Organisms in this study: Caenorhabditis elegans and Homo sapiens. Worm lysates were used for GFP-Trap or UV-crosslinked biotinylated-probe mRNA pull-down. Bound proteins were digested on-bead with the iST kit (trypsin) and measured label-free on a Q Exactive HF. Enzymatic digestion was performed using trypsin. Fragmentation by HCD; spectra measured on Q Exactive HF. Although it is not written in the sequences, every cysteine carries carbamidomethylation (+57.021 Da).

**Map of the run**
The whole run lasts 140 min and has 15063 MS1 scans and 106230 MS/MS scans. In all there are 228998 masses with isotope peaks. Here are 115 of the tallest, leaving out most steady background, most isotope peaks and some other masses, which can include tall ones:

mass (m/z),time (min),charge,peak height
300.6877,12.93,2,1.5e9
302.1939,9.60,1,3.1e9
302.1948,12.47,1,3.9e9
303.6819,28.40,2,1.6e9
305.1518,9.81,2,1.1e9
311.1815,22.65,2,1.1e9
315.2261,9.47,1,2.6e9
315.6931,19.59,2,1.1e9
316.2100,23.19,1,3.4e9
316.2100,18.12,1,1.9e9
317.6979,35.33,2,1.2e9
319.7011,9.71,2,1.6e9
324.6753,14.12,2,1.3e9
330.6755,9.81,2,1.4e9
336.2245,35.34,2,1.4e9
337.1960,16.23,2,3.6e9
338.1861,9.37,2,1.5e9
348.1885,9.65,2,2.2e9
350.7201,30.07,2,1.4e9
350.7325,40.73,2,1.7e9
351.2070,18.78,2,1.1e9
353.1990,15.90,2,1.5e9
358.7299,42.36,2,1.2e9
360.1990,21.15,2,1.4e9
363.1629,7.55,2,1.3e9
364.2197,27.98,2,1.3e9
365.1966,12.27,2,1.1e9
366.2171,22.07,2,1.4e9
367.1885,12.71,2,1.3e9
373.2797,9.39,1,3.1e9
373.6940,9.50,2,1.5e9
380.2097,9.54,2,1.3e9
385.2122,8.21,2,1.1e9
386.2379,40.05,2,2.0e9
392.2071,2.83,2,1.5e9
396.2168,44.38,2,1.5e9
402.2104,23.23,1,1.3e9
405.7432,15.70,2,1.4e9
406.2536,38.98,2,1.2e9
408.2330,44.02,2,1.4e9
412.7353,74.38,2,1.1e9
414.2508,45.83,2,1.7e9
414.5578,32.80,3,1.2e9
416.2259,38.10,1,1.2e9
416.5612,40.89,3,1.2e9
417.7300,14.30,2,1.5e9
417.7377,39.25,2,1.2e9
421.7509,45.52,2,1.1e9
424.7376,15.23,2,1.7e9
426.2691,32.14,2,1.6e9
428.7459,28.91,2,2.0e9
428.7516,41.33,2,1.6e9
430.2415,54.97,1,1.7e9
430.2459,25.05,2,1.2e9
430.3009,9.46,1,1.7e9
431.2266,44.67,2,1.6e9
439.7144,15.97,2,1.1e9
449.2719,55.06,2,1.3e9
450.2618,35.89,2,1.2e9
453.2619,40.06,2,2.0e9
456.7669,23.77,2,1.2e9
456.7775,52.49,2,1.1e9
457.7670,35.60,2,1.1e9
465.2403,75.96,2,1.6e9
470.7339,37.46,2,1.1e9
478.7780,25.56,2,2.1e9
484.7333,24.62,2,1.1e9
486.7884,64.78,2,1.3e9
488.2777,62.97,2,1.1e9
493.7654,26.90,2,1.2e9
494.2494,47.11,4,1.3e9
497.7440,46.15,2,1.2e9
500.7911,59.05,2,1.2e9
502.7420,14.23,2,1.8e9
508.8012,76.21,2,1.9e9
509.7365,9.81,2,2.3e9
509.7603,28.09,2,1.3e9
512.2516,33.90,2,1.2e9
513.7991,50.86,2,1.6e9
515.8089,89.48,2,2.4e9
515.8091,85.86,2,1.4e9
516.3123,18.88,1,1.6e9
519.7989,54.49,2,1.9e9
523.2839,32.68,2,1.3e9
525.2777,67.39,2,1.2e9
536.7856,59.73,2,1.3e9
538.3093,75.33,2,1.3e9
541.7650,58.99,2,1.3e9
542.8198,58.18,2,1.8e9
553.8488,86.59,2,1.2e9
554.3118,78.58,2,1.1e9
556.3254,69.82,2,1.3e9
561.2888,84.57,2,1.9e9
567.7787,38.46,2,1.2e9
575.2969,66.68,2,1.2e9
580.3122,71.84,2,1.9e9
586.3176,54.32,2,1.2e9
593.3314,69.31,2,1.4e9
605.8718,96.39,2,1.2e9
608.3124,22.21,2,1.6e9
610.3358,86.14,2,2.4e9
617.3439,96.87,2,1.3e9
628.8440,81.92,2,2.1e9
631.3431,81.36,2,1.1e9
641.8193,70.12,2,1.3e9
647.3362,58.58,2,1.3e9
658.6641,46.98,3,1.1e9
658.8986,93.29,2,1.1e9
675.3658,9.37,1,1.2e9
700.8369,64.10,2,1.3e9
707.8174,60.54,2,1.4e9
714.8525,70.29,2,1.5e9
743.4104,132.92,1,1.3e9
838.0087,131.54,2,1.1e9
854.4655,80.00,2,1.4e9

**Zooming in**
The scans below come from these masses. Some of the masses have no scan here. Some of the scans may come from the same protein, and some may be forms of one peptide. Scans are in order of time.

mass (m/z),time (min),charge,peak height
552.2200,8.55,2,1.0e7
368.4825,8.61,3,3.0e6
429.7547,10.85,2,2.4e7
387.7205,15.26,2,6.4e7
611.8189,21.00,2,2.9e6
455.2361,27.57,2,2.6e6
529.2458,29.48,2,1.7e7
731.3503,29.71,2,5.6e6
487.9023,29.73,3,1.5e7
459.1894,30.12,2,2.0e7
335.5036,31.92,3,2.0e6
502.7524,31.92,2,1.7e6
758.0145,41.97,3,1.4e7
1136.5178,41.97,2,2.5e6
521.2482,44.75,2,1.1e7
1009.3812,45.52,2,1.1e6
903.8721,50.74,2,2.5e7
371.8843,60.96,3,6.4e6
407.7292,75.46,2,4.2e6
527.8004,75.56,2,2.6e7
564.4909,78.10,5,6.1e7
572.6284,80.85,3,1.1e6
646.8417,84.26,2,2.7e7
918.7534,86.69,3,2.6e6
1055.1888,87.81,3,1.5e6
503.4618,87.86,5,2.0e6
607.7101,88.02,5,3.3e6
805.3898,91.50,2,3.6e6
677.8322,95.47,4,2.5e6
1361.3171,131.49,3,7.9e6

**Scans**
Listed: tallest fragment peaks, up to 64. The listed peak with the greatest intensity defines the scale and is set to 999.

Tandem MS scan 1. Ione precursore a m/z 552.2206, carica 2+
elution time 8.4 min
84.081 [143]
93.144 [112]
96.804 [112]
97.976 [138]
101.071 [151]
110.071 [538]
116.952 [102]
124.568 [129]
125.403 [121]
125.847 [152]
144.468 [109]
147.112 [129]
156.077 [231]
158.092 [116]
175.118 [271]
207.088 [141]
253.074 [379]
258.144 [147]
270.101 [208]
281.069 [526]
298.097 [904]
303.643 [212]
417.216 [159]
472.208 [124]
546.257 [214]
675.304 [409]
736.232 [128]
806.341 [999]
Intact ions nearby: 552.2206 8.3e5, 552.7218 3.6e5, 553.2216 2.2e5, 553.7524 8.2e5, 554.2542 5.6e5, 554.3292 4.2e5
Peak labels: {"175.118": "y(1) +R", "417.216": "y(3) +NQ", "546.257": "y(4) +E", "675.304": "y(5) +E", "806.341": "y(6) +M", "472.208": "y(7)(2+) +H", "298.097": "b(2) +CH", "158.092": "y(1)-17", "270.101": "a(2)", "101.071": "immonium Q", "110.071": "immonium H"}
Potential peptides:
1. CHMEENQR, high

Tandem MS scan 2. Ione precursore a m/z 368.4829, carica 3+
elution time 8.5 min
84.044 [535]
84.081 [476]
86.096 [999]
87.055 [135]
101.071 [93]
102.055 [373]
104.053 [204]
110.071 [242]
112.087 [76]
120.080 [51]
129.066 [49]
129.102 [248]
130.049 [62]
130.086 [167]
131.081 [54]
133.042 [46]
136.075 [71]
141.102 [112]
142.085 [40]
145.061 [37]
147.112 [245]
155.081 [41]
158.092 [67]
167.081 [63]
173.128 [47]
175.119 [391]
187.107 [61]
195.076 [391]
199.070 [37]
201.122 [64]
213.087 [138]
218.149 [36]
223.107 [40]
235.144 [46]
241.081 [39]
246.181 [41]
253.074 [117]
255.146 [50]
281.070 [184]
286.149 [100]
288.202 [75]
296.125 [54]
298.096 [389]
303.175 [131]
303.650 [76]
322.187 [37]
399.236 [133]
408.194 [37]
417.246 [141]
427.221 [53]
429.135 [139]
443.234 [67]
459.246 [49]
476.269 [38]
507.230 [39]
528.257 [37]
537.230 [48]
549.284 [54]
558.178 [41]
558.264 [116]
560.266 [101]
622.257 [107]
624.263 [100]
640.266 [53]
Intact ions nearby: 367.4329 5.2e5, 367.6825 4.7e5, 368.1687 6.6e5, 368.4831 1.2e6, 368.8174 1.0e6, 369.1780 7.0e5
Peak labels: {"175.119": "y(1) +R", "303.175": "y(2) +Q", "298.096": "b(2) +CH", "429.135": "b(3) +M", "558.178": "b(4) +E", "158.092": "y(1)-17", "286.149": "y(2)-17", "528.257": "y(4)-18", "133.042": "a(1)", "84.044": "immonium E-18", "87.055": "immonium N", "101.071": "immonium Q", "102.055": "immonium E", "104.053": "immonium M", "110.071": "immonium H", "112.087": "immonium R-17"}
Potential peptides:
1. CHMEENQR, high

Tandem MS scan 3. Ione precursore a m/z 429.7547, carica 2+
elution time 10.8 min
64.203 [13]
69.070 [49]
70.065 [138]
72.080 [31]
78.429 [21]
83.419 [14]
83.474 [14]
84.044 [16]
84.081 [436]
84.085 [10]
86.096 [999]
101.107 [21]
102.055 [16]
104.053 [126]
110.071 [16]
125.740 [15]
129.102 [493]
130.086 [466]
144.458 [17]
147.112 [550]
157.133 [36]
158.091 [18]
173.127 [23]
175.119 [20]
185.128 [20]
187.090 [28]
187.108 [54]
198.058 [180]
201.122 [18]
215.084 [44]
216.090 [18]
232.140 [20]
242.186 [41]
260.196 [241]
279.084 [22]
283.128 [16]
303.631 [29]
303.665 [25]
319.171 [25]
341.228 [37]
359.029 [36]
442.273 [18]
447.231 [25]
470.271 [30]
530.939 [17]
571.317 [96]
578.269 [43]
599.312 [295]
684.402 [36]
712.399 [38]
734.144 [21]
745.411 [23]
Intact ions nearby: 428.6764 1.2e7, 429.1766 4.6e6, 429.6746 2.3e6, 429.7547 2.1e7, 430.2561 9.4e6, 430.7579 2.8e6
Peak labels: {"147.112": "y(1) +K", "260.196": "y(2) +I", "745.411": "y(6)", "185.128": "b(2) +IA", "341.228": "b(3) +R", "470.271": "b(4) +E", "599.312": "b(5) +E", "712.399": "b(6) +I", "129.102": "y(1)-18", "130.086": "y(1)-17", "242.186": "y(2)-18", "157.133": "a(2)", "442.273": "a(4)", "571.317": "a(5)", "684.402": "a(6)", "84.044": "immonium E-18", "84.081": "immonium K-17", "86.096": "immonium L/I", "101.107": "immonium K", "102.055": "immonium E"}
Potential peptides:
1. IAREEIK, medium
2. LAREEIK, very low

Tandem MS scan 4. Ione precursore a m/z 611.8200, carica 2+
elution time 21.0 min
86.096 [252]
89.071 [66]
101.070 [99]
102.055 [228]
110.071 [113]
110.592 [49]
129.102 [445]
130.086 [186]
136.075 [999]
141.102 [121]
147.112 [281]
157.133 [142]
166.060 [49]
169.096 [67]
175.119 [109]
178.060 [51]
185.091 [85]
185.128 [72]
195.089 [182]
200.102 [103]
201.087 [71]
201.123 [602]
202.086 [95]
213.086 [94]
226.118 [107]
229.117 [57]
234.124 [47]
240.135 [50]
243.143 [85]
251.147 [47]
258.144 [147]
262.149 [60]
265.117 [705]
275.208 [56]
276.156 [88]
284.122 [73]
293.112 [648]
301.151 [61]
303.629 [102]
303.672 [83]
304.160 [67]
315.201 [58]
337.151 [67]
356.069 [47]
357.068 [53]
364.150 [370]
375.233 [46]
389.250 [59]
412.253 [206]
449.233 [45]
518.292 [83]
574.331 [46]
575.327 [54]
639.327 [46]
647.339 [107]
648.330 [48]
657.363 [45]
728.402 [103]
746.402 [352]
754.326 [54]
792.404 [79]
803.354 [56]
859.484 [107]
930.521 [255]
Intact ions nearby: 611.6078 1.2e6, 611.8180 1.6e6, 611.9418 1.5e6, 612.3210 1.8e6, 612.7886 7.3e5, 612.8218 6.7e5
Peak labels: {"147.112": "y(1) +K", "275.208": "y(2) +K", "389.250": "y(3) +N", "518.292": "y(4) +E", "647.339": "y(5) +E", "746.402": "y(6) +V", "859.484": "y(7) +I", "930.521": "y(8) +A", "293.112": "b(2) +YE", "364.150": "b(3) +A", "129.102": "y(1)-18", "130.086": "y(1)-17", "265.117": "a(2)", "157.133": "internal-AI-28", "185.128": "internal-AI", "201.087": "internal-EA", "201.123": "internal-VE-28", "229.117": "internal-VE", "243.143": "internal-NK", "86.096": "immonium L/I", "102.055": "immonium E", "136.075": "immonium Y"}
Potential peptides:
1. YEAIVEENKK, high

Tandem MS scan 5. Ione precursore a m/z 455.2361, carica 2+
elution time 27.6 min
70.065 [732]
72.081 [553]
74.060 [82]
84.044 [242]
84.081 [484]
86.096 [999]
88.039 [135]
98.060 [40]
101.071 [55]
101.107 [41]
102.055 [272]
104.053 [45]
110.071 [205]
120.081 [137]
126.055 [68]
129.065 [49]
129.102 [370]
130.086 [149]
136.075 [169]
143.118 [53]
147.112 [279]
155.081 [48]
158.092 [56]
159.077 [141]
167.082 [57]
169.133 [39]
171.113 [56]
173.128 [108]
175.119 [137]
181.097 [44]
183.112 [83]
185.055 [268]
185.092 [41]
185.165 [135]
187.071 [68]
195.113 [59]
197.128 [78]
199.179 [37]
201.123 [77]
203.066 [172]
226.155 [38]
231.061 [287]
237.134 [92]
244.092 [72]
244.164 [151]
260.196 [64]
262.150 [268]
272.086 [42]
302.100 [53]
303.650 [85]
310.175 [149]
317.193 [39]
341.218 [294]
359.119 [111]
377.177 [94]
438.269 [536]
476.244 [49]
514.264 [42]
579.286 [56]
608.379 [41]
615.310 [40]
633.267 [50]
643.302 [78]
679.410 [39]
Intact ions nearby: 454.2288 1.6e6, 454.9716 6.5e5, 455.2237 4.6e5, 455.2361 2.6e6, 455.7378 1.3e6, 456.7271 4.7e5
Peak labels: {"147.112": "y(1) +K", "244.164": "y(2) +P", "341.218": "y(3) +P", "438.269": "y(4) +P", "608.379": "y(6) +GL", "679.410": "y(7) +A", "231.061": "b(2) +DD", "302.100": "b(3) +A", "359.119": "b(4) +G", "129.102": "y(1)-18", "130.086": "y(1)-17", "226.155": "y(2)-18", "88.039": "a(1)", "203.066": "a(2)", "101.071": "internal-AG-28", "129.065": "internal-AG", "143.118": "internal-GL-28", "159.077": "internal-DA-28", "171.113": "internal-GL", "187.071": "internal-DA", "195.113": "internal-PP", "244.092": "internal-DAG", "70.065": "immonium P", "84.081": "immonium K-17", "86.096": "immonium L/I", "101.107": "immonium K"}
Potential peptides:
1. DDAGLPPPK, high
Apparently also in the isolation window: VREEEIEVDSR (3+, m/z 454.23): y(1) 175.119, y(2) 262.150, y(3) 377.177, y(4) 476.244, b(4) 514.264, b(5) 643.302

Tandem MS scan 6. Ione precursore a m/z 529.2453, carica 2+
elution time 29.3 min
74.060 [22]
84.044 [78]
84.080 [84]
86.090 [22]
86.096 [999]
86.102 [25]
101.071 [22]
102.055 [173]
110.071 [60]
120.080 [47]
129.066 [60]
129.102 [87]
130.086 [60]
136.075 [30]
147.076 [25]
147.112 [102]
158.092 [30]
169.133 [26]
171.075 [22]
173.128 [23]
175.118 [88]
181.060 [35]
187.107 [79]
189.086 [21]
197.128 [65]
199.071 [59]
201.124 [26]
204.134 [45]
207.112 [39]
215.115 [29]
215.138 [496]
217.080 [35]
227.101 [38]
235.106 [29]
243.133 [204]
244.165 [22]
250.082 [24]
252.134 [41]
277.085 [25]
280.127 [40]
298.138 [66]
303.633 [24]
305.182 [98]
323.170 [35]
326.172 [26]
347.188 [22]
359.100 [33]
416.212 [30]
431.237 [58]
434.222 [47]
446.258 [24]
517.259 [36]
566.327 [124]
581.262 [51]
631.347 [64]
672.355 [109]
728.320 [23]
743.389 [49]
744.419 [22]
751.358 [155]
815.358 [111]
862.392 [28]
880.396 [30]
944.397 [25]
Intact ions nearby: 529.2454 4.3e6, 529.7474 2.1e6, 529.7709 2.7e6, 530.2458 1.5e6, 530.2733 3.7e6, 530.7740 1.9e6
Peak labels: {"147.112": "y(1) +K", "204.134": "y(2) +G", "305.182": "y(3) +T", "434.222": "y(4) +E", "581.262": "y(5) +M(ox)", "728.320": "y(6) +F", "815.358": "y(7) +S", "944.397": "y(8) +E", "243.133": "b(2) +LE", "129.102": "y(1)-18", "130.086": "y(1)-17", "187.107": "y(2)-17", "416.212": "y(4)-18", "517.259": "y(5)-64", "751.358": "y(7)-64", "880.396": "y(8)-64", "215.138": "a(2)", "189.086": "internal-ES-28", "199.071": "internal-ES-18", "207.112": "internal-SF-28", "217.080": "internal-ES", "235.106": "internal-SF", "277.085": "internal-M(ox)E", "74.060": "immonium T", "84.044": "immonium E-18", "84.080": "immonium K-17", "86.096": "immonium L/I", "102.055": "immonium E", "120.080": "immonium F"}
Potential peptides:
1. LESFM(ox)ETGK, high

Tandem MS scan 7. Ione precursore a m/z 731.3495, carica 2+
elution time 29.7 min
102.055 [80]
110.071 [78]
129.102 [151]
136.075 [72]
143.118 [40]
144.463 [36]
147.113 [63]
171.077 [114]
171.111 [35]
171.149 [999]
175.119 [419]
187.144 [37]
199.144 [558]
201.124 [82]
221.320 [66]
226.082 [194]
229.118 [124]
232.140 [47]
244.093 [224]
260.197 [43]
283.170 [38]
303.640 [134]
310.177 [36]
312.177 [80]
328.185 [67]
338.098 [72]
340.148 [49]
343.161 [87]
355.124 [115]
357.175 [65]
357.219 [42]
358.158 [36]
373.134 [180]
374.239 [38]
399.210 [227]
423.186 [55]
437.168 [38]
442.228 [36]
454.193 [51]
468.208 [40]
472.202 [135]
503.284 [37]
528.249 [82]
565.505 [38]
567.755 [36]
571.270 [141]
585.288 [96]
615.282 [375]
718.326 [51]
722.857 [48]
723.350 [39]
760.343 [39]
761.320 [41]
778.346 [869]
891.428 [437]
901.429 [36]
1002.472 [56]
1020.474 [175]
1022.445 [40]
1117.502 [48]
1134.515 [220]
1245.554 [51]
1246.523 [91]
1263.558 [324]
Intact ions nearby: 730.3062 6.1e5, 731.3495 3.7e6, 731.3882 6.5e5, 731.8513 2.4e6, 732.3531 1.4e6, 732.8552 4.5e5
Peak labels: {"175.119": "y(1) +R", "312.177": "y(2) +H", "399.210": "y(3) +S", "528.249": "y(4) +E", "615.282": "y(5) +S", "778.346": "y(6) +Y", "891.428": "y(7) +I", "1020.474": "y(8) +E", "1134.515": "y(9) +N", "567.755": "y(9)(2+)", "1263.558": "y(10) +E", "199.144": "b(2) +VV", "328.185": "b(3) +E", "442.228": "b(4) +N", "571.270": "b(5) +E", "761.320": "y(6)-17", "1245.554": "y(10)-18", "1246.523": "y(10)-17", "310.177": "b(3)-18", "171.149": "a(2)", "201.124": "internal-VE-28", "226.082": "internal-EN-18", "229.118": "internal-VE", "244.093": "internal-EN", "343.161": "internal-VEN", "355.124": "internal-ENE-18", "357.175": "internal-NEI", "373.134": "internal-ENE", "472.202": "internal-VENE", "102.055": "immonium E", "110.071": "immonium H", "136.075": "immonium Y"}
Potential peptides:
1. VVENEIYSESHR, high

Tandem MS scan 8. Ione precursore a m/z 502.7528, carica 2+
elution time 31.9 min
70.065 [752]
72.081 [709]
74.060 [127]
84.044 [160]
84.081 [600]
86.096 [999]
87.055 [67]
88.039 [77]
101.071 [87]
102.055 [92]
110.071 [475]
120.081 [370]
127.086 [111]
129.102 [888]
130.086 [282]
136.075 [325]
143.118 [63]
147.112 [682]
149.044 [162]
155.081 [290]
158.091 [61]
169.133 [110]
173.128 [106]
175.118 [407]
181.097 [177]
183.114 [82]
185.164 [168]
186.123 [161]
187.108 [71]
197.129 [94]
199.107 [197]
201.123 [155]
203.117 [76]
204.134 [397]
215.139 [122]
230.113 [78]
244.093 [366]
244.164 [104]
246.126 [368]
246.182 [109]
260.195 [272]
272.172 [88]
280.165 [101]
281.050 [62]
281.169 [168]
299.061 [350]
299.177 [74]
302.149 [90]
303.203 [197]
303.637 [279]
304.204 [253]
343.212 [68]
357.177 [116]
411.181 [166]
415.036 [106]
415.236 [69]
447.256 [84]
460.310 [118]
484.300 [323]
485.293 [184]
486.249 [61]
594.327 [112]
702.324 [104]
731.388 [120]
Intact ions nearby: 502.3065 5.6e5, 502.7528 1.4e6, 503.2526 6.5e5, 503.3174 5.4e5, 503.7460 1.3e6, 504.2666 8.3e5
Peak labels: {"147.112": "y(1) +K", "204.134": "y(2) +G", "303.203": "y(3) +V", "447.256": "y(5) +SG", "594.327": "y(6) +F", "731.388": "y(7) +H", "411.181": "b(3) +CLH", "129.102": "y(1)-18", "130.086": "y(1)-17", "186.123": "y(2)-18", "187.108": "y(2)-17", "246.126": "a(2)", "72.081": "immonium V", "84.081": "immonium K-17", "86.096": "immonium L/I", "110.071": "immonium H", "120.081": "immonium F"}
Potential peptides:
1. CLHFSGVGK, high

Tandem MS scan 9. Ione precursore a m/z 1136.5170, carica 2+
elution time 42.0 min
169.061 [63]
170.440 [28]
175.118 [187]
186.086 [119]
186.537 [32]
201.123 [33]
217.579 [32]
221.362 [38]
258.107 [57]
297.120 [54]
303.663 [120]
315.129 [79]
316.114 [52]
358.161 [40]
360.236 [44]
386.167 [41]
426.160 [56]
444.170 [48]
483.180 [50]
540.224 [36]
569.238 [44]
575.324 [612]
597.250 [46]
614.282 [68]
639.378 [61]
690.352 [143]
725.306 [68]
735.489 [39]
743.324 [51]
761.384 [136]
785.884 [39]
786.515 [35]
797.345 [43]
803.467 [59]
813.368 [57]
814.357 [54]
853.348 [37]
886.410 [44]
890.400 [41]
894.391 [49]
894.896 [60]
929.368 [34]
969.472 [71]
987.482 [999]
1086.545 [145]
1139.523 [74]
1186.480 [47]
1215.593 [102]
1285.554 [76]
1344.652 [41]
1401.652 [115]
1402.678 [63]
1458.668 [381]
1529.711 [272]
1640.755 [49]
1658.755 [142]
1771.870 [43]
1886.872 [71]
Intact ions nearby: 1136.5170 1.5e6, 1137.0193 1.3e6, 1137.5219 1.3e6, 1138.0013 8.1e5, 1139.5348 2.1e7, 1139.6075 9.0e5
Peak labels: {"175.118": "y(1) +R", "360.236": "y(3) +GK", "575.324": "y(6) +GSA", "690.352": "y(7) +N(deam)", "761.384": "y(8) +A", "987.482": "y(10) +PE", "1086.545": "y(11) +V", "1215.593": "y(12) +E", "1344.652": "y(13) +E", "1401.652": "y(14) +G", "1458.668": "y(15) +G", "1529.711": "y(16) +A", "1658.755": "y(17) +E", "1771.870": "y(18) +L", "886.410": "y(18)(2+)", "1886.872": "y(19) +D", "186.086": "b(2) +GQ", "315.129": "b(3) +E", "386.167": "b(4) +A", "614.282": "b(6) +DL", "743.324": "b(7) +E", "814.357": "b(8) +A", "1186.480": "b(12)", "1285.554": "b(13) +V", "969.472": "y(10)-18", "1640.755": "y(17)-18", "169.061": "b(2)-17", "297.120": "b(3)-18", "483.180": "b(5)-18", "597.250": "b(6)-17", "725.306": "b(7)-18", "258.107": "internal-QE", "316.114": "internal-EAD", "358.161": "internal-DLE", "444.170": "internal-QEAD"}
Potential peptides:
1. GQEADLEAGGEEVPEAN(deam)GSAGKR, high

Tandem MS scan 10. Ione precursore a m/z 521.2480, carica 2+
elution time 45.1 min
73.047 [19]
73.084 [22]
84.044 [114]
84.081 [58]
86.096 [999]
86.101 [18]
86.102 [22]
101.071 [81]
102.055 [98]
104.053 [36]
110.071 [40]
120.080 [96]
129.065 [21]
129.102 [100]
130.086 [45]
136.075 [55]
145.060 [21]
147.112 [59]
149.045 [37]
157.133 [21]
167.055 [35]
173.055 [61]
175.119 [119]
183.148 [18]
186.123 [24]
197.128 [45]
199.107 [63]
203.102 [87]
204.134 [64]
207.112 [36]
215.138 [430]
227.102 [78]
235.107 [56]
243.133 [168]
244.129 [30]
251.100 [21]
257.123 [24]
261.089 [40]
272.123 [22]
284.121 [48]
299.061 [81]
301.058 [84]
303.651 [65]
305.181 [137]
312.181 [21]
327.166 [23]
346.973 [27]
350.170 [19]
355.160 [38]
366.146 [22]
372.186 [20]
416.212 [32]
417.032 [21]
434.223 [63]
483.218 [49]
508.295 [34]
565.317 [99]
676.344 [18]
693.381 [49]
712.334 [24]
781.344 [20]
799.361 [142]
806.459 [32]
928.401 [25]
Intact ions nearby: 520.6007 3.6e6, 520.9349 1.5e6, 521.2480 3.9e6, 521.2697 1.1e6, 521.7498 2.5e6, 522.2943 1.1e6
Against scan 6, the neutral mass is about 15.99 Da lighter. Shared peaks include scan 6's b(2), y(1), y(2), y(3) and y(4). Moved by the same mass: scan 6's y(6) to 712.334, y(7) to 799.361, y(8) to 928.401.
Peak labels: {"147.112": "y(1) +K", "204.134": "y(2) +G", "305.181": "y(3) +T", "434.223": "y(4) +E", "712.334": "y(6) +FM", "799.361": "y(7) +S", "928.401": "y(8) +E", "243.133": "b(2) +LE", "129.102": "y(1)-18", "130.086": "y(1)-17", "186.123": "y(2)-18", "416.212": "y(4)-18", "215.138": "a(2)", "207.112": "internal-SF-28", "235.107": "internal-SF", "261.089": "internal-ME", "366.146": "internal-SFM", "84.044": "immonium E-18", "84.081": "immonium K-17", "86.096": "immonium L/I", "102.055": "immonium E", "104.053": "immonium M", "120.080": "immonium F"}
Potential peptides:
1. LESFMETGK, high
Apparently also in the isolation window: DGVPEGAQLQGPVHR (3+, m/z 520.60): b(2) 173.055, y(1) 175.119, b(3) 272.123, y(4) 508.295, y(5) 565.317, y(6) 693.381, y(7) 806.459

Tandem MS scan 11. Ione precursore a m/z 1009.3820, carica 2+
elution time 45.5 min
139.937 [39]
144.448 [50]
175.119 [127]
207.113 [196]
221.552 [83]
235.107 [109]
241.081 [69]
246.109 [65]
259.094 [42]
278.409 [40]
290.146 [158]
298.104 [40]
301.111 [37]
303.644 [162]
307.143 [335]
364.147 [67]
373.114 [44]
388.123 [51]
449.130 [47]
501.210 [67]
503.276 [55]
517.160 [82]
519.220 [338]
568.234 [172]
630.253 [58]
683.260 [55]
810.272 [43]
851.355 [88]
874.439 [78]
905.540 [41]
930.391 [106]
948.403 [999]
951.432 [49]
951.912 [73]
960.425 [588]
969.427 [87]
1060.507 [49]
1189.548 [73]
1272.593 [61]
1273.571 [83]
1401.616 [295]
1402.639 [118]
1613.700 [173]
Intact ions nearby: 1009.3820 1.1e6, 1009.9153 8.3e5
Peak labels: {"175.119": "y(1) +R", "290.146": "y(2) +D", "568.234": "y(4) +YD", "683.260": "y(5) +D", "851.355": "y(7) +PA", "948.403": "y(8) +P", "235.107": "b(2) +SF", "364.147": "b(3) +E", "930.391": "y(8)-18", "207.113": "a(2)", "449.130": "internal-M(ox)EGD"}
Potential peptides:
1. SFEEEM(ox)EGDPPADYDDR, high

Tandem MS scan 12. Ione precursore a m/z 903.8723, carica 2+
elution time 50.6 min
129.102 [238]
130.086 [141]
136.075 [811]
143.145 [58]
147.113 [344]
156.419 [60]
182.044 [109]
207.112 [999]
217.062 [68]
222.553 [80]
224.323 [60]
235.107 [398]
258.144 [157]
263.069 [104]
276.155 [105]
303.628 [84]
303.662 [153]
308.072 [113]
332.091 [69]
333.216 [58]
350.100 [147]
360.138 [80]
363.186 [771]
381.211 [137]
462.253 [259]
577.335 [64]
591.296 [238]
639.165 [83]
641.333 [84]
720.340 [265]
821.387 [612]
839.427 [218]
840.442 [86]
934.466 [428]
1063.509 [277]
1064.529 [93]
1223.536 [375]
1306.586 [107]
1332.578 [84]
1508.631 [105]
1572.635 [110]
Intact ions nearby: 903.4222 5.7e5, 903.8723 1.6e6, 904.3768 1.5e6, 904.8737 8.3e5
Peak labels: {"147.113": "y(1) +K", "276.155": "y(2) +E", "363.186": "y(3) +S", "462.253": "y(4) +V", "591.296": "y(5) +E", "720.340": "y(6) +E", "821.387": "y(7) +T", "934.466": "y(8) +L", "1063.509": "y(9) +E", "1223.536": "y(10) +C", "1572.635": "y(13) +SDM(ox)", "235.107": "b(2) +AY", "129.102": "y(1)-18", "130.086": "y(1)-17", "258.144": "y(2)-18", "1306.586": "y(11)-64", "1508.631": "y(13)-64", "207.112": "a(2)", "263.069": "internal-DM(ox)", "308.072": "internal-M(ox)C", "332.091": "internal-SDM(ox)-18", "350.100": "internal-SDM(ox)", "360.138": "internal-TEE", "136.075": "immonium Y"}
Potential peptides:
1. AYSDM(ox)CELTEEVSEK, high

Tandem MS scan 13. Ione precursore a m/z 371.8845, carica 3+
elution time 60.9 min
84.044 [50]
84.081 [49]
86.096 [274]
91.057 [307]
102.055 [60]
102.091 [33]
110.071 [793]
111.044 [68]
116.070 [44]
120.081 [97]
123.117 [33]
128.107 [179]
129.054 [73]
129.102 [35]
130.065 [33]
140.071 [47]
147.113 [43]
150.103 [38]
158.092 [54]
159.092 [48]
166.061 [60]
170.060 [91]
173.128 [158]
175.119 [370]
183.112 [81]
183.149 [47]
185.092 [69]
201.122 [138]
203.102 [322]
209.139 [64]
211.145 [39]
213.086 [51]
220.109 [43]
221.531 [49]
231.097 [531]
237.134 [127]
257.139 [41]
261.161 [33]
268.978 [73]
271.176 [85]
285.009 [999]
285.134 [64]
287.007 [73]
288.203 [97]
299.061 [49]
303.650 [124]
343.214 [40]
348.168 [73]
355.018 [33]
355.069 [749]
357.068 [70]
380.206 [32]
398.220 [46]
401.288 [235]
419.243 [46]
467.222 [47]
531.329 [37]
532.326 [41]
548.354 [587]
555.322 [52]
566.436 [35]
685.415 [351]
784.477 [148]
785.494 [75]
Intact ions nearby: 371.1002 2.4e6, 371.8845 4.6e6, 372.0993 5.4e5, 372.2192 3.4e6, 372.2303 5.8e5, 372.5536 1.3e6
Peak labels: {"175.119": "y(1) +R", "288.203": "y(2) +L", "401.288": "y(3) +L", "548.354": "y(4) +F", "685.415": "y(5) +H", "343.214": "y(5)(2+)", "784.477": "y(6) +V", "201.122": "b(2) +VT", "158.092": "y(1)-17", "271.176": "y(2)-17", "531.329": "y(4)-17", "183.112": "b(2)-18", "173.128": "a(2)", "398.220": "internal-HFL", "467.222": "internal-TEVH", "84.044": "immonium E-18", "86.096": "immonium L/I", "102.055": "immonium E", "110.071": "immonium H", "120.081": "immonium F"}
Potential peptides:
1. VTEVHFLLR, high

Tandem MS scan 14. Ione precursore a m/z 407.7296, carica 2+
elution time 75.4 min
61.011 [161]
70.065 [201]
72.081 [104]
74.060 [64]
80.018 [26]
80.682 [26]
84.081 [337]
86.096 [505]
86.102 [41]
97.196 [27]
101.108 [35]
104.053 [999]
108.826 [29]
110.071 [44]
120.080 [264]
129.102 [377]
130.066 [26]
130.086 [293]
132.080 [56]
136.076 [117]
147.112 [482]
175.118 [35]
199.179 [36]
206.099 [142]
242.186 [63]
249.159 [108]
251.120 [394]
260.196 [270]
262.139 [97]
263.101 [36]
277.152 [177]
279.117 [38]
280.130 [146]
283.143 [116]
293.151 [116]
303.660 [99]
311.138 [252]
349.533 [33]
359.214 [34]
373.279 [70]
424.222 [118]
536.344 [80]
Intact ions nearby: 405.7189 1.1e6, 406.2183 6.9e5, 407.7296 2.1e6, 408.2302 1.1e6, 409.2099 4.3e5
Peak labels: none made
Potential peptides: none found

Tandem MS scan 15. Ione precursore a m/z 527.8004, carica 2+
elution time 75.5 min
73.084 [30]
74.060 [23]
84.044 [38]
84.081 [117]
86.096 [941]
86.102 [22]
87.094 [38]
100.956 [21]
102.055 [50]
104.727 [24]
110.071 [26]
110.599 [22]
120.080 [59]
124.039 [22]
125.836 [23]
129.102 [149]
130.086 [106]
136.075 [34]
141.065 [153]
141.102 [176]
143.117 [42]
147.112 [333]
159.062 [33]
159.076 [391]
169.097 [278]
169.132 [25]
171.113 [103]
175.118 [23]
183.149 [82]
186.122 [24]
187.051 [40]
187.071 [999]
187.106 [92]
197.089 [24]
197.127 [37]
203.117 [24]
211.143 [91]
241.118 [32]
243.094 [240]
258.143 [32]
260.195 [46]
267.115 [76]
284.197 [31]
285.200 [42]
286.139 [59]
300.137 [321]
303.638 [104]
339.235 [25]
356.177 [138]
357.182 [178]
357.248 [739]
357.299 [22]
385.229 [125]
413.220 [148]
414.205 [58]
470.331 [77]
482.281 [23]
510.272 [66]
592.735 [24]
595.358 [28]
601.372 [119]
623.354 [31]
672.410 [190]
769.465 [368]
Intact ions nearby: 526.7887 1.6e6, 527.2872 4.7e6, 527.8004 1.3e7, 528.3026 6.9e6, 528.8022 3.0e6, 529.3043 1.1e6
Peak labels: {"147.112": "y(1) +K", "260.195": "y(2) +L", "357.248": "y(3) +P", "470.331": "y(4) +L", "601.372": "y(5) +M", "672.410": "y(6) +A", "769.465": "y(7) +P", "187.071": "b(2) +GE", "286.139": "b(3) +V", "129.102": "y(1)-18", "130.086": "y(1)-17", "339.235": "y(3)-18", "159.076": "a(2)", "258.143": "a(3)", "141.102": "internal-PA-28", "169.097": "internal-PA", "169.132": "internal-VP-28", "183.149": "internal-LP-28", "197.127": "internal-VP", "211.143": "internal-LP", "300.137": "internal-PAM", "413.220": "internal-PAML", "510.272": "internal-PAMLP", "623.354": "internal-PAMLPL", "84.044": "immonium E-18", "84.081": "immonium K-17", "86.096": "immonium L/I", "102.055": "immonium E"}
Potential peptides:
1. GEVPAMLPLK, high

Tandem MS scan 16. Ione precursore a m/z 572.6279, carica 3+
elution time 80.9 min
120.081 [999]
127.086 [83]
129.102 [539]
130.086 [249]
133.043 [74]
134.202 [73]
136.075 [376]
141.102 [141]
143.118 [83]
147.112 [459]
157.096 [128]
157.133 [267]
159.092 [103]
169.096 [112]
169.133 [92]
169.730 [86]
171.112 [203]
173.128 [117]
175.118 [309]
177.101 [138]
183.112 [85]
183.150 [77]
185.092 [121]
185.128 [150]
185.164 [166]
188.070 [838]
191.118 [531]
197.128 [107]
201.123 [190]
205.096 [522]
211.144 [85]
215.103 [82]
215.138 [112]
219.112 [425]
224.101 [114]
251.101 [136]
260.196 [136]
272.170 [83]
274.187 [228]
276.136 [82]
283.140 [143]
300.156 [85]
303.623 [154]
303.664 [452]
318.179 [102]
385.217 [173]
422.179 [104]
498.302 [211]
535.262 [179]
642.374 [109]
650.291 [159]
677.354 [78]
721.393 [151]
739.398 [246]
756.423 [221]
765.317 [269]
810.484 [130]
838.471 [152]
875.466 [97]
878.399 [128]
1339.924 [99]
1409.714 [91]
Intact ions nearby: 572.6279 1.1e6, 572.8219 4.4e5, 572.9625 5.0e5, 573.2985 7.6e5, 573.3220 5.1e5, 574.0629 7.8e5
Peak labels: {"175.118": "y(1) +R", "422.179": "y(3) +CS", "535.262": "y(4) +L", "650.291": "y(5) +D", "765.317": "y(6) +D", "878.399": "y(7) +L", "385.217": "b(3) +RVE", "498.302": "b(4) +I", "739.398": "b(7) +PGS", "838.471": "b(8) +V", "120.081": "b(2)-17(2+)", "318.179": "b(6)-17(2+)", "721.393": "b(7)-18", "810.484": "a(8)", "133.043": "immonium C(cam)"}
Potential peptides:
1. RVEIPGSVLDDLCSR, high

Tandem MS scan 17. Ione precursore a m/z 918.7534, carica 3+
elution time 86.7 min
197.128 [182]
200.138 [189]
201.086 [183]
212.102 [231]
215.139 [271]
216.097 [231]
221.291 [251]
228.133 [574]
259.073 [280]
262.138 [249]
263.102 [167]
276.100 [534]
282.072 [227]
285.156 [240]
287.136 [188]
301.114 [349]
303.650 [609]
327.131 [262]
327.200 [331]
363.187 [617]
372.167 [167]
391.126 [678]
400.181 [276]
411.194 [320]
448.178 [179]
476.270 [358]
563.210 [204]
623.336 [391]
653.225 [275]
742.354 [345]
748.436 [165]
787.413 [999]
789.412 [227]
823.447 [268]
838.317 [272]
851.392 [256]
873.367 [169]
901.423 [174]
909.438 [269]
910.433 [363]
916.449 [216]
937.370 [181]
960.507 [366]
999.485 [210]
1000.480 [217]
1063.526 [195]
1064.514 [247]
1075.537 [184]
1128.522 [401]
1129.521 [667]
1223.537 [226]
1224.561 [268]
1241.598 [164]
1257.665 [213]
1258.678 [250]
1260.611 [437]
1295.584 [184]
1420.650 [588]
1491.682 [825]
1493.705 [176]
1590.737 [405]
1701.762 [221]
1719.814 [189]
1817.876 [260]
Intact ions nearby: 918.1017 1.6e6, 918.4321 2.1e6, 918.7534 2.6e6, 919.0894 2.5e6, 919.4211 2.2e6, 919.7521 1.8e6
Peak labels: {"262.138": "y(2) +DK", "363.187": "y(3) +T", "476.270": "y(4) +L", "623.336": "y(5) +F", "823.447": "y(7) +SL", "960.507": "y(8) +H", "1075.537": "y(9) +D", "1260.611": "y(11) +GQ", "1420.650": "y(12) +C", "1491.682": "y(13) +A", "1590.737": "y(14) +V", "1817.876": "y(16) +VQ", "909.438": "y(16)(2+)", "276.100": "b(2) +M(ox)Q", "391.126": "b(3) +D", "653.225": "b(5) +FD", "838.317": "b(7) +GQ", "937.370": "b(8) +V", "1701.762": "y(15)-17", "851.392": "y(15)-17(2+)", "212.102": "b(2)-64", "259.073": "b(2)-17", "873.367": "b(8)-64", "1295.584": "b(23)-18(2+)", "197.128": "internal-LT-18", "200.138": "internal-QV-28", "215.139": "internal-LT", "228.133": "internal-QV", "263.102": "internal-DF", "285.156": "internal-GQV", "301.114": "internal-DGQ", "327.200": "internal-QVV", "400.181": "internal-DGQV", "448.178": "internal-FDGQ"}
Potential peptides:
1. M(ox)QDFDGQVVQVACGQDHSLFLTDK, high

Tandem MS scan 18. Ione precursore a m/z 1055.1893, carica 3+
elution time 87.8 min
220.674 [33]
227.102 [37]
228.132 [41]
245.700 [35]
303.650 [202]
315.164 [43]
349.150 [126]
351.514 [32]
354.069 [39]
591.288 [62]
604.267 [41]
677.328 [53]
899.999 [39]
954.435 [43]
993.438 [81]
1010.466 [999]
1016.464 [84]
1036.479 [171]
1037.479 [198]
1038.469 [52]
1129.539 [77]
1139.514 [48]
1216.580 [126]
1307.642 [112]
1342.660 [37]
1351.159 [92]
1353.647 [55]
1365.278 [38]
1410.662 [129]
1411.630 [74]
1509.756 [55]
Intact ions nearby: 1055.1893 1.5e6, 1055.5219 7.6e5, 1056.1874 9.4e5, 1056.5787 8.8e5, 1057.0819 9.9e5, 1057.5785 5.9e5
Peak labels: {"1016.464": "y(8)", "1129.539": "y(9) +L", "1216.580": "y(10) +S", "1353.647": "y(11) +H", "677.328": "y(11)(2+)", "1410.662": "y(12) +G", "1509.756": "y(13) +V", "1307.642": "y(23)(2+)", "1351.159": "y(24)(2+) +S", "349.150": "b(3) +FSN", "1342.660": "y(24)-17(2+)", "315.164": "internal-SNI", "591.288": "internal-PENHI"}
Potential peptides:
1. FSNISPENHISLTNVVGHSLGCTWHSLR picked at isotope +1, fairly high

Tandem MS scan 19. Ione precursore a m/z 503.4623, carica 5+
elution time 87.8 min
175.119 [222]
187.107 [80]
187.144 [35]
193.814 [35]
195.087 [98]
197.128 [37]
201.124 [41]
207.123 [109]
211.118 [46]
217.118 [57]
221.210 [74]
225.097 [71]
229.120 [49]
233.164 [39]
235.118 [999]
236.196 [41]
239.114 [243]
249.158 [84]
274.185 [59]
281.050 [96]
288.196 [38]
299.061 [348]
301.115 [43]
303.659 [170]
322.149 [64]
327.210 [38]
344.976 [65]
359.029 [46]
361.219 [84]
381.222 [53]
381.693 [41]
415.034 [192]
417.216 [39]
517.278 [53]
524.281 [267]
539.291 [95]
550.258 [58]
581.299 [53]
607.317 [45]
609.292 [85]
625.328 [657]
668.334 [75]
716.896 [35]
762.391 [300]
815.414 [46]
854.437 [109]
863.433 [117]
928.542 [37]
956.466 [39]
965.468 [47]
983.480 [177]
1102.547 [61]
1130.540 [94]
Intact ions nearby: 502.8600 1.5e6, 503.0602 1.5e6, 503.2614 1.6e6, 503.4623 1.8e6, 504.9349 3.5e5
Peak labels: none made
Potential peptides: no peptide assigned

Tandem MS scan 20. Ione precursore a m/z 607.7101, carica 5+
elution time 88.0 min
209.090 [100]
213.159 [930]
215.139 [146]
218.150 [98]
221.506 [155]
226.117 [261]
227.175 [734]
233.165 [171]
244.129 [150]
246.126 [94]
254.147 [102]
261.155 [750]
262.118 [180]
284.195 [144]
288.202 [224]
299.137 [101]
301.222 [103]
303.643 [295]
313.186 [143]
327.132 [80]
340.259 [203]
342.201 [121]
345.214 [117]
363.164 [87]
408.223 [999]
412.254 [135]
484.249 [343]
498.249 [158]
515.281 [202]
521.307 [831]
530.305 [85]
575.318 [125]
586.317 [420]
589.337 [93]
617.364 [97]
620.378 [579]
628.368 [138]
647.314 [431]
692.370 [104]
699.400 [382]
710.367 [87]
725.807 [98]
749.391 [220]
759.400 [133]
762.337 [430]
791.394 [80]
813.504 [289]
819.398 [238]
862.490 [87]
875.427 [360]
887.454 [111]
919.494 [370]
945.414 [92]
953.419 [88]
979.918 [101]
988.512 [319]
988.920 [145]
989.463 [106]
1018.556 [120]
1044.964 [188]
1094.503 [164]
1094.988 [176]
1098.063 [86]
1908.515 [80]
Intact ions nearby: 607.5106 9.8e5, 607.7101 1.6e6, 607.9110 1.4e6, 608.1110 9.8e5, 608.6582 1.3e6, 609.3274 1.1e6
Peak labels: {"261.155": "y(2) +NK", "408.223": "y(3) +F", "521.307": "y(4) +I", "620.378": "y(5) +V", "1098.063": "y(18)(2+)", "213.159": "b(2) +VL", "284.195": "b(3) +A", "412.254": "b(4) +Q", "575.318": "b(5) +Y", "1094.503": "b(18)(2+)", "244.129": "y(2)-17", "313.186": "internal-LAQ", "363.164": "internal-AQY"}
Potential peptides:
1. VLAQYYTVTDEHHRSEEELLVIFNK picked at isotope +1, fairly high

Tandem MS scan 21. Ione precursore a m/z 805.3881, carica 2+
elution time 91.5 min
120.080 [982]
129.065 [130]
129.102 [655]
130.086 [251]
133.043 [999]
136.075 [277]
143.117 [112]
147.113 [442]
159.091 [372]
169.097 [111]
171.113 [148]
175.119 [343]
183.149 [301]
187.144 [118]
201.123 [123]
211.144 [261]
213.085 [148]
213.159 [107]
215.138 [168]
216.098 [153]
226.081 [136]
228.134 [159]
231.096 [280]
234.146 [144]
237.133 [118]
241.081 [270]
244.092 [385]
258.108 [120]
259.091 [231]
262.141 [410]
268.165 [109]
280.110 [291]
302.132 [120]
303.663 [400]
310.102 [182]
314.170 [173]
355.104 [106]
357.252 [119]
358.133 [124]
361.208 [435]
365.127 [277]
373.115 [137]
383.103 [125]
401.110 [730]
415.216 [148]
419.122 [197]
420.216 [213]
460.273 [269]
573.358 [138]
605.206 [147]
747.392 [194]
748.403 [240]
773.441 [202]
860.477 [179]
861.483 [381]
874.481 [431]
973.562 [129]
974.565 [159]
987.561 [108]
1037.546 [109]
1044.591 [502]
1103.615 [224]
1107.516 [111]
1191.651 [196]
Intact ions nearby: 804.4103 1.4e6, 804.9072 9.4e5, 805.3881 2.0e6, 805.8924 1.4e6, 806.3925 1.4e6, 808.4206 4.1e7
Peak labels: {"147.113": "y(1) +K", "262.141": "y(2) +D", "361.208": "y(3) +V", "460.273": "y(4) +V", "573.358": "y(5) +L", "773.441": "y(7) +AE", "874.481": "y(8) +T", "987.561": "y(9) +L", "1044.591": "y(10) +G", "1191.651": "y(11) +F", "259.091": "b(2) +EE", "419.122": "b(3) +C", "129.102": "y(1)-18", "130.086": "y(1)-17", "241.081": "b(2)-18", "401.110": "b(3)-18", "605.206": "b(5)-18", "231.096": "a(2)", "302.132": "internal-TAE", "314.170": "internal-AEL", "365.127": "internal-CFG", "415.216": "internal-LTAE", "120.080": "immonium F", "133.043": "immonium C(cam)"}
Potential peptides:
1. EECFGLTAELVVDK, high

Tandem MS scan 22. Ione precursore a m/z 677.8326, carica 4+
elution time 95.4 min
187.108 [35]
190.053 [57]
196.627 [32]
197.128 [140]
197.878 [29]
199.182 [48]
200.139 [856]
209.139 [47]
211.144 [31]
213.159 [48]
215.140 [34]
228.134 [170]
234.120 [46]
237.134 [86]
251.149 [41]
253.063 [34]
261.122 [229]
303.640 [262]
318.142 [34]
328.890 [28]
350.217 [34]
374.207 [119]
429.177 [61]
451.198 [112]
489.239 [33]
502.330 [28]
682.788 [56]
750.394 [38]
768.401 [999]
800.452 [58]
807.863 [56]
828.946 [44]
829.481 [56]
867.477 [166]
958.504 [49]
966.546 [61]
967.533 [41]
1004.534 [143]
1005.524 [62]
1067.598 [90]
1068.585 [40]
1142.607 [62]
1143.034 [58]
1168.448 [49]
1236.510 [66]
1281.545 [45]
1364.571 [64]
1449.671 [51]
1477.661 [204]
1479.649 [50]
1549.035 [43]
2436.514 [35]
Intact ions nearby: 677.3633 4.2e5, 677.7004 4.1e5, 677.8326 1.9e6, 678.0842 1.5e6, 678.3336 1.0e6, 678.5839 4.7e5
Peak labels: {"768.401": "y(6)", "867.477": "y(7) +V", "1004.534": "y(8) +H", "1143.034": "y(18)(2+)", "228.134": "b(2) +NI", "750.394": "y(6)-18", "200.139": "a(2)", "197.128": "internal-PV", "209.139": "internal-HV-28", "211.144": "internal-IP", "237.134": "internal-HV", "251.149": "internal-IH", "350.217": "internal-IHV"}
Potential peptides:
1. NIPVYECERSDVQ(deam)IHVPTFTFR, low
2. N(deam)IPVYECERSDVQIHVPTFTFR, very low

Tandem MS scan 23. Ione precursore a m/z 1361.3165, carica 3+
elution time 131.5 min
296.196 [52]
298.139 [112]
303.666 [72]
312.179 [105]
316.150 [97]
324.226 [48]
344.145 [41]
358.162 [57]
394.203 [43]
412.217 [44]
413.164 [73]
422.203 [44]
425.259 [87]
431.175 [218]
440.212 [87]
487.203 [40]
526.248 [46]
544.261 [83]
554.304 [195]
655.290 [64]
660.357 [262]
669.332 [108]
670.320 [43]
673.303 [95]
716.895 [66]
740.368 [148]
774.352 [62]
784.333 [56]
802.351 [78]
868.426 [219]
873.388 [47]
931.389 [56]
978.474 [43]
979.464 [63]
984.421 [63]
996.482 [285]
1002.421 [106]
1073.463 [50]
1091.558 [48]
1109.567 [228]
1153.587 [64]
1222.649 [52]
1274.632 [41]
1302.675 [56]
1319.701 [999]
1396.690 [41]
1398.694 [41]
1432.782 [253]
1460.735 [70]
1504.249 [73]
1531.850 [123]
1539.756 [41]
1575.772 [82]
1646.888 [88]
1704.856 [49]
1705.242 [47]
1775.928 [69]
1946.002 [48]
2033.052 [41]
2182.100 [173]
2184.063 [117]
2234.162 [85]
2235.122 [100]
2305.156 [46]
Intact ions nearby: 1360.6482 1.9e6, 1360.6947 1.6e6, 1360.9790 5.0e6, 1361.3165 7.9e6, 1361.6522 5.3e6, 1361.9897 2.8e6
Peak labels: {"312.179": "y(2) +HR", "425.259": "y(3) +L", "554.304": "y(4) +E", "669.332": "y(5) +D", "740.368": "y(6) +A", "868.426": "y(7) +Q", "996.482": "y(8) +Q", "1109.567": "y(9) +L", "1222.649": "y(10) +L", "1319.701": "y(11) +P", "660.357": "y(11)(2+)", "1432.782": "y(12) +L", "716.895": "y(12)(2+)", "1531.850": "y(13) +V", "1646.888": "y(14) +D", "1775.928": "y(15) +E", "1946.002": "y(17) +GL", "2033.052": "y(18) +S", "2234.162": "y(21) +GGS", "2305.156": "y(22) +A", "1396.690": "y(27)(2+)", "1460.735": "y(29)(2+) +GA", "1504.249": "y(30)(2+) +S", "1539.756": "y(31)(2+) +A", "316.150": "b(3) +DSL", "431.175": "b(4) +D", "544.261": "b(5) +L", "673.303": "b(6) +E", "802.351": "b(7) +E", "931.389": "b(8) +E", "1002.421": "b(9) +A", "1073.463": "b(10) +A", "978.474": "y(8)-18", "979.464": "y(8)-17", "1091.558": "y(9)-18", "1302.675": "y(11)-17", "298.139": "b(3)-18", "413.164": "b(4)-18", "526.248": "b(5)-18", "655.290": "b(6)-18", "784.333": "b(7)-18", "984.421": "b(9)-18", "774.352": "a(7)", "324.226": "internal-LPL", "344.145": "internal-EDV", "358.162": "internal-DLE", "487.203": "internal-DLEE"}
Potential peptides:
1. DSLDLEEEAASGASSALEAGGSSGLEDVLPLLQQADELHR picked at isotope +2, high

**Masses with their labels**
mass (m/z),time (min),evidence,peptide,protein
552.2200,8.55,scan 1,CHMEENQR,RMDN3
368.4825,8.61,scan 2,CHMEENQR,RMDN3
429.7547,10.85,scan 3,IAREEIK (I or L uncertain),SBNO1 (or a close relative)
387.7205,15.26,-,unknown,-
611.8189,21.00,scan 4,YEAIVEENKK,MYCBP
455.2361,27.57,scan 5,DDAGLPPPK,EXTL3
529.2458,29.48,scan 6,LESFM(ox)ETGK,PRKRA
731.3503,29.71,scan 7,VVENEIYSESHR,RCC1L
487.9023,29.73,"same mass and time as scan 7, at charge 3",VVENEIYSESHR,RCC1L
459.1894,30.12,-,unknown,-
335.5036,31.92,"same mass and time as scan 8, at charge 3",CLHFSGVGK,RCC1L
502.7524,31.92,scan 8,CLHFSGVGK,RCC1L
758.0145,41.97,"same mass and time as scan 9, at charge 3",GQEADLEAGGEEVPEAN(deam)GSAGKR,LYAR
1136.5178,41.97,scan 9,GQEADLEAGGEEVPEAN(deam)GSAGKR,LYAR
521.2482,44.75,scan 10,LESFMETGK,PRKRA
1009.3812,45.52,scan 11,SFEEEM(ox)EGDPPADYDDR,EXTL3
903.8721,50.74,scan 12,AYSDM(ox)CELTEEVSEK,RMDN3
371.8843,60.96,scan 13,VTEVHFLLR,EXTL3
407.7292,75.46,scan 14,unknown,-
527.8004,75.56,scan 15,GEVPAMLPLK,TMEM223
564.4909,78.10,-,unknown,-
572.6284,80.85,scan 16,RVEIPGSVLDDLCSR,DCP2
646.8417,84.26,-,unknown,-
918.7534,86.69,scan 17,M(ox)QDFDGQVVQVACGQDHSLFLTDK,RCC1L
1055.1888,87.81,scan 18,FSNISPENHISLTNVVGHSLGCTWHSLR picked at isotope +1,PRKRA
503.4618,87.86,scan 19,unknown,-
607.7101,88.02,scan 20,VLAQYYTVTDEHHRSEEELLVIFNK picked at isotope +1,LYAR
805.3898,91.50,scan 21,EECFGLTAELVVDK,PRPF38A
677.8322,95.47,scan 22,NIPVYECERSDVQ(deam)IHVPTFTFR (only a guess),"PRKRA, if the peptide is right"
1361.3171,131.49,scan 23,DSLDLEEEAASGASSALEAGGSSGLEDVLPLLQQADELHR picked at isotope +2,RMDN3

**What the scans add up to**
- Scans 1, 2, 12 and 23: 3 peptides of Regulator of microtubule dynamics protein 3 (RMDN3, Q96TC7, Homo sapiens). These scans cover residues 128-135, 211-250 and 283-297 of its 470 residues.
- Scans 5, 11 and 13: 3 peptides of Exostosin-like 3 (EXTL3, O43909, Homo sapiens). These scans cover residues 164-172, 362-378 and 490-498 of its 919 residues.
- Scans 6, 10 and 18: 2 peptides of Interferon-inducible double-stranded RNA-dependent protein kinase activator A (PRKRA, O75569, Homo sapiens). These scans cover residues 165-173 and 192-219 of its 313 residues. Scan 22 may belong here too.
- Scans 7, 8 and 17: 3 peptides of RCC1-like G exchanging factor-like protein (RCC1L, Q96I51, Homo sapiens). These scans cover residues 210-221, 225-248 and 329-337 of its 464 residues.
- Scans 9 and 20: 2 peptides of Cell growth-regulating nucleolar protein (LYAR, Q9NX58, Homo sapiens). These scans cover residues 226-248 and 336-360 of its 379 residues.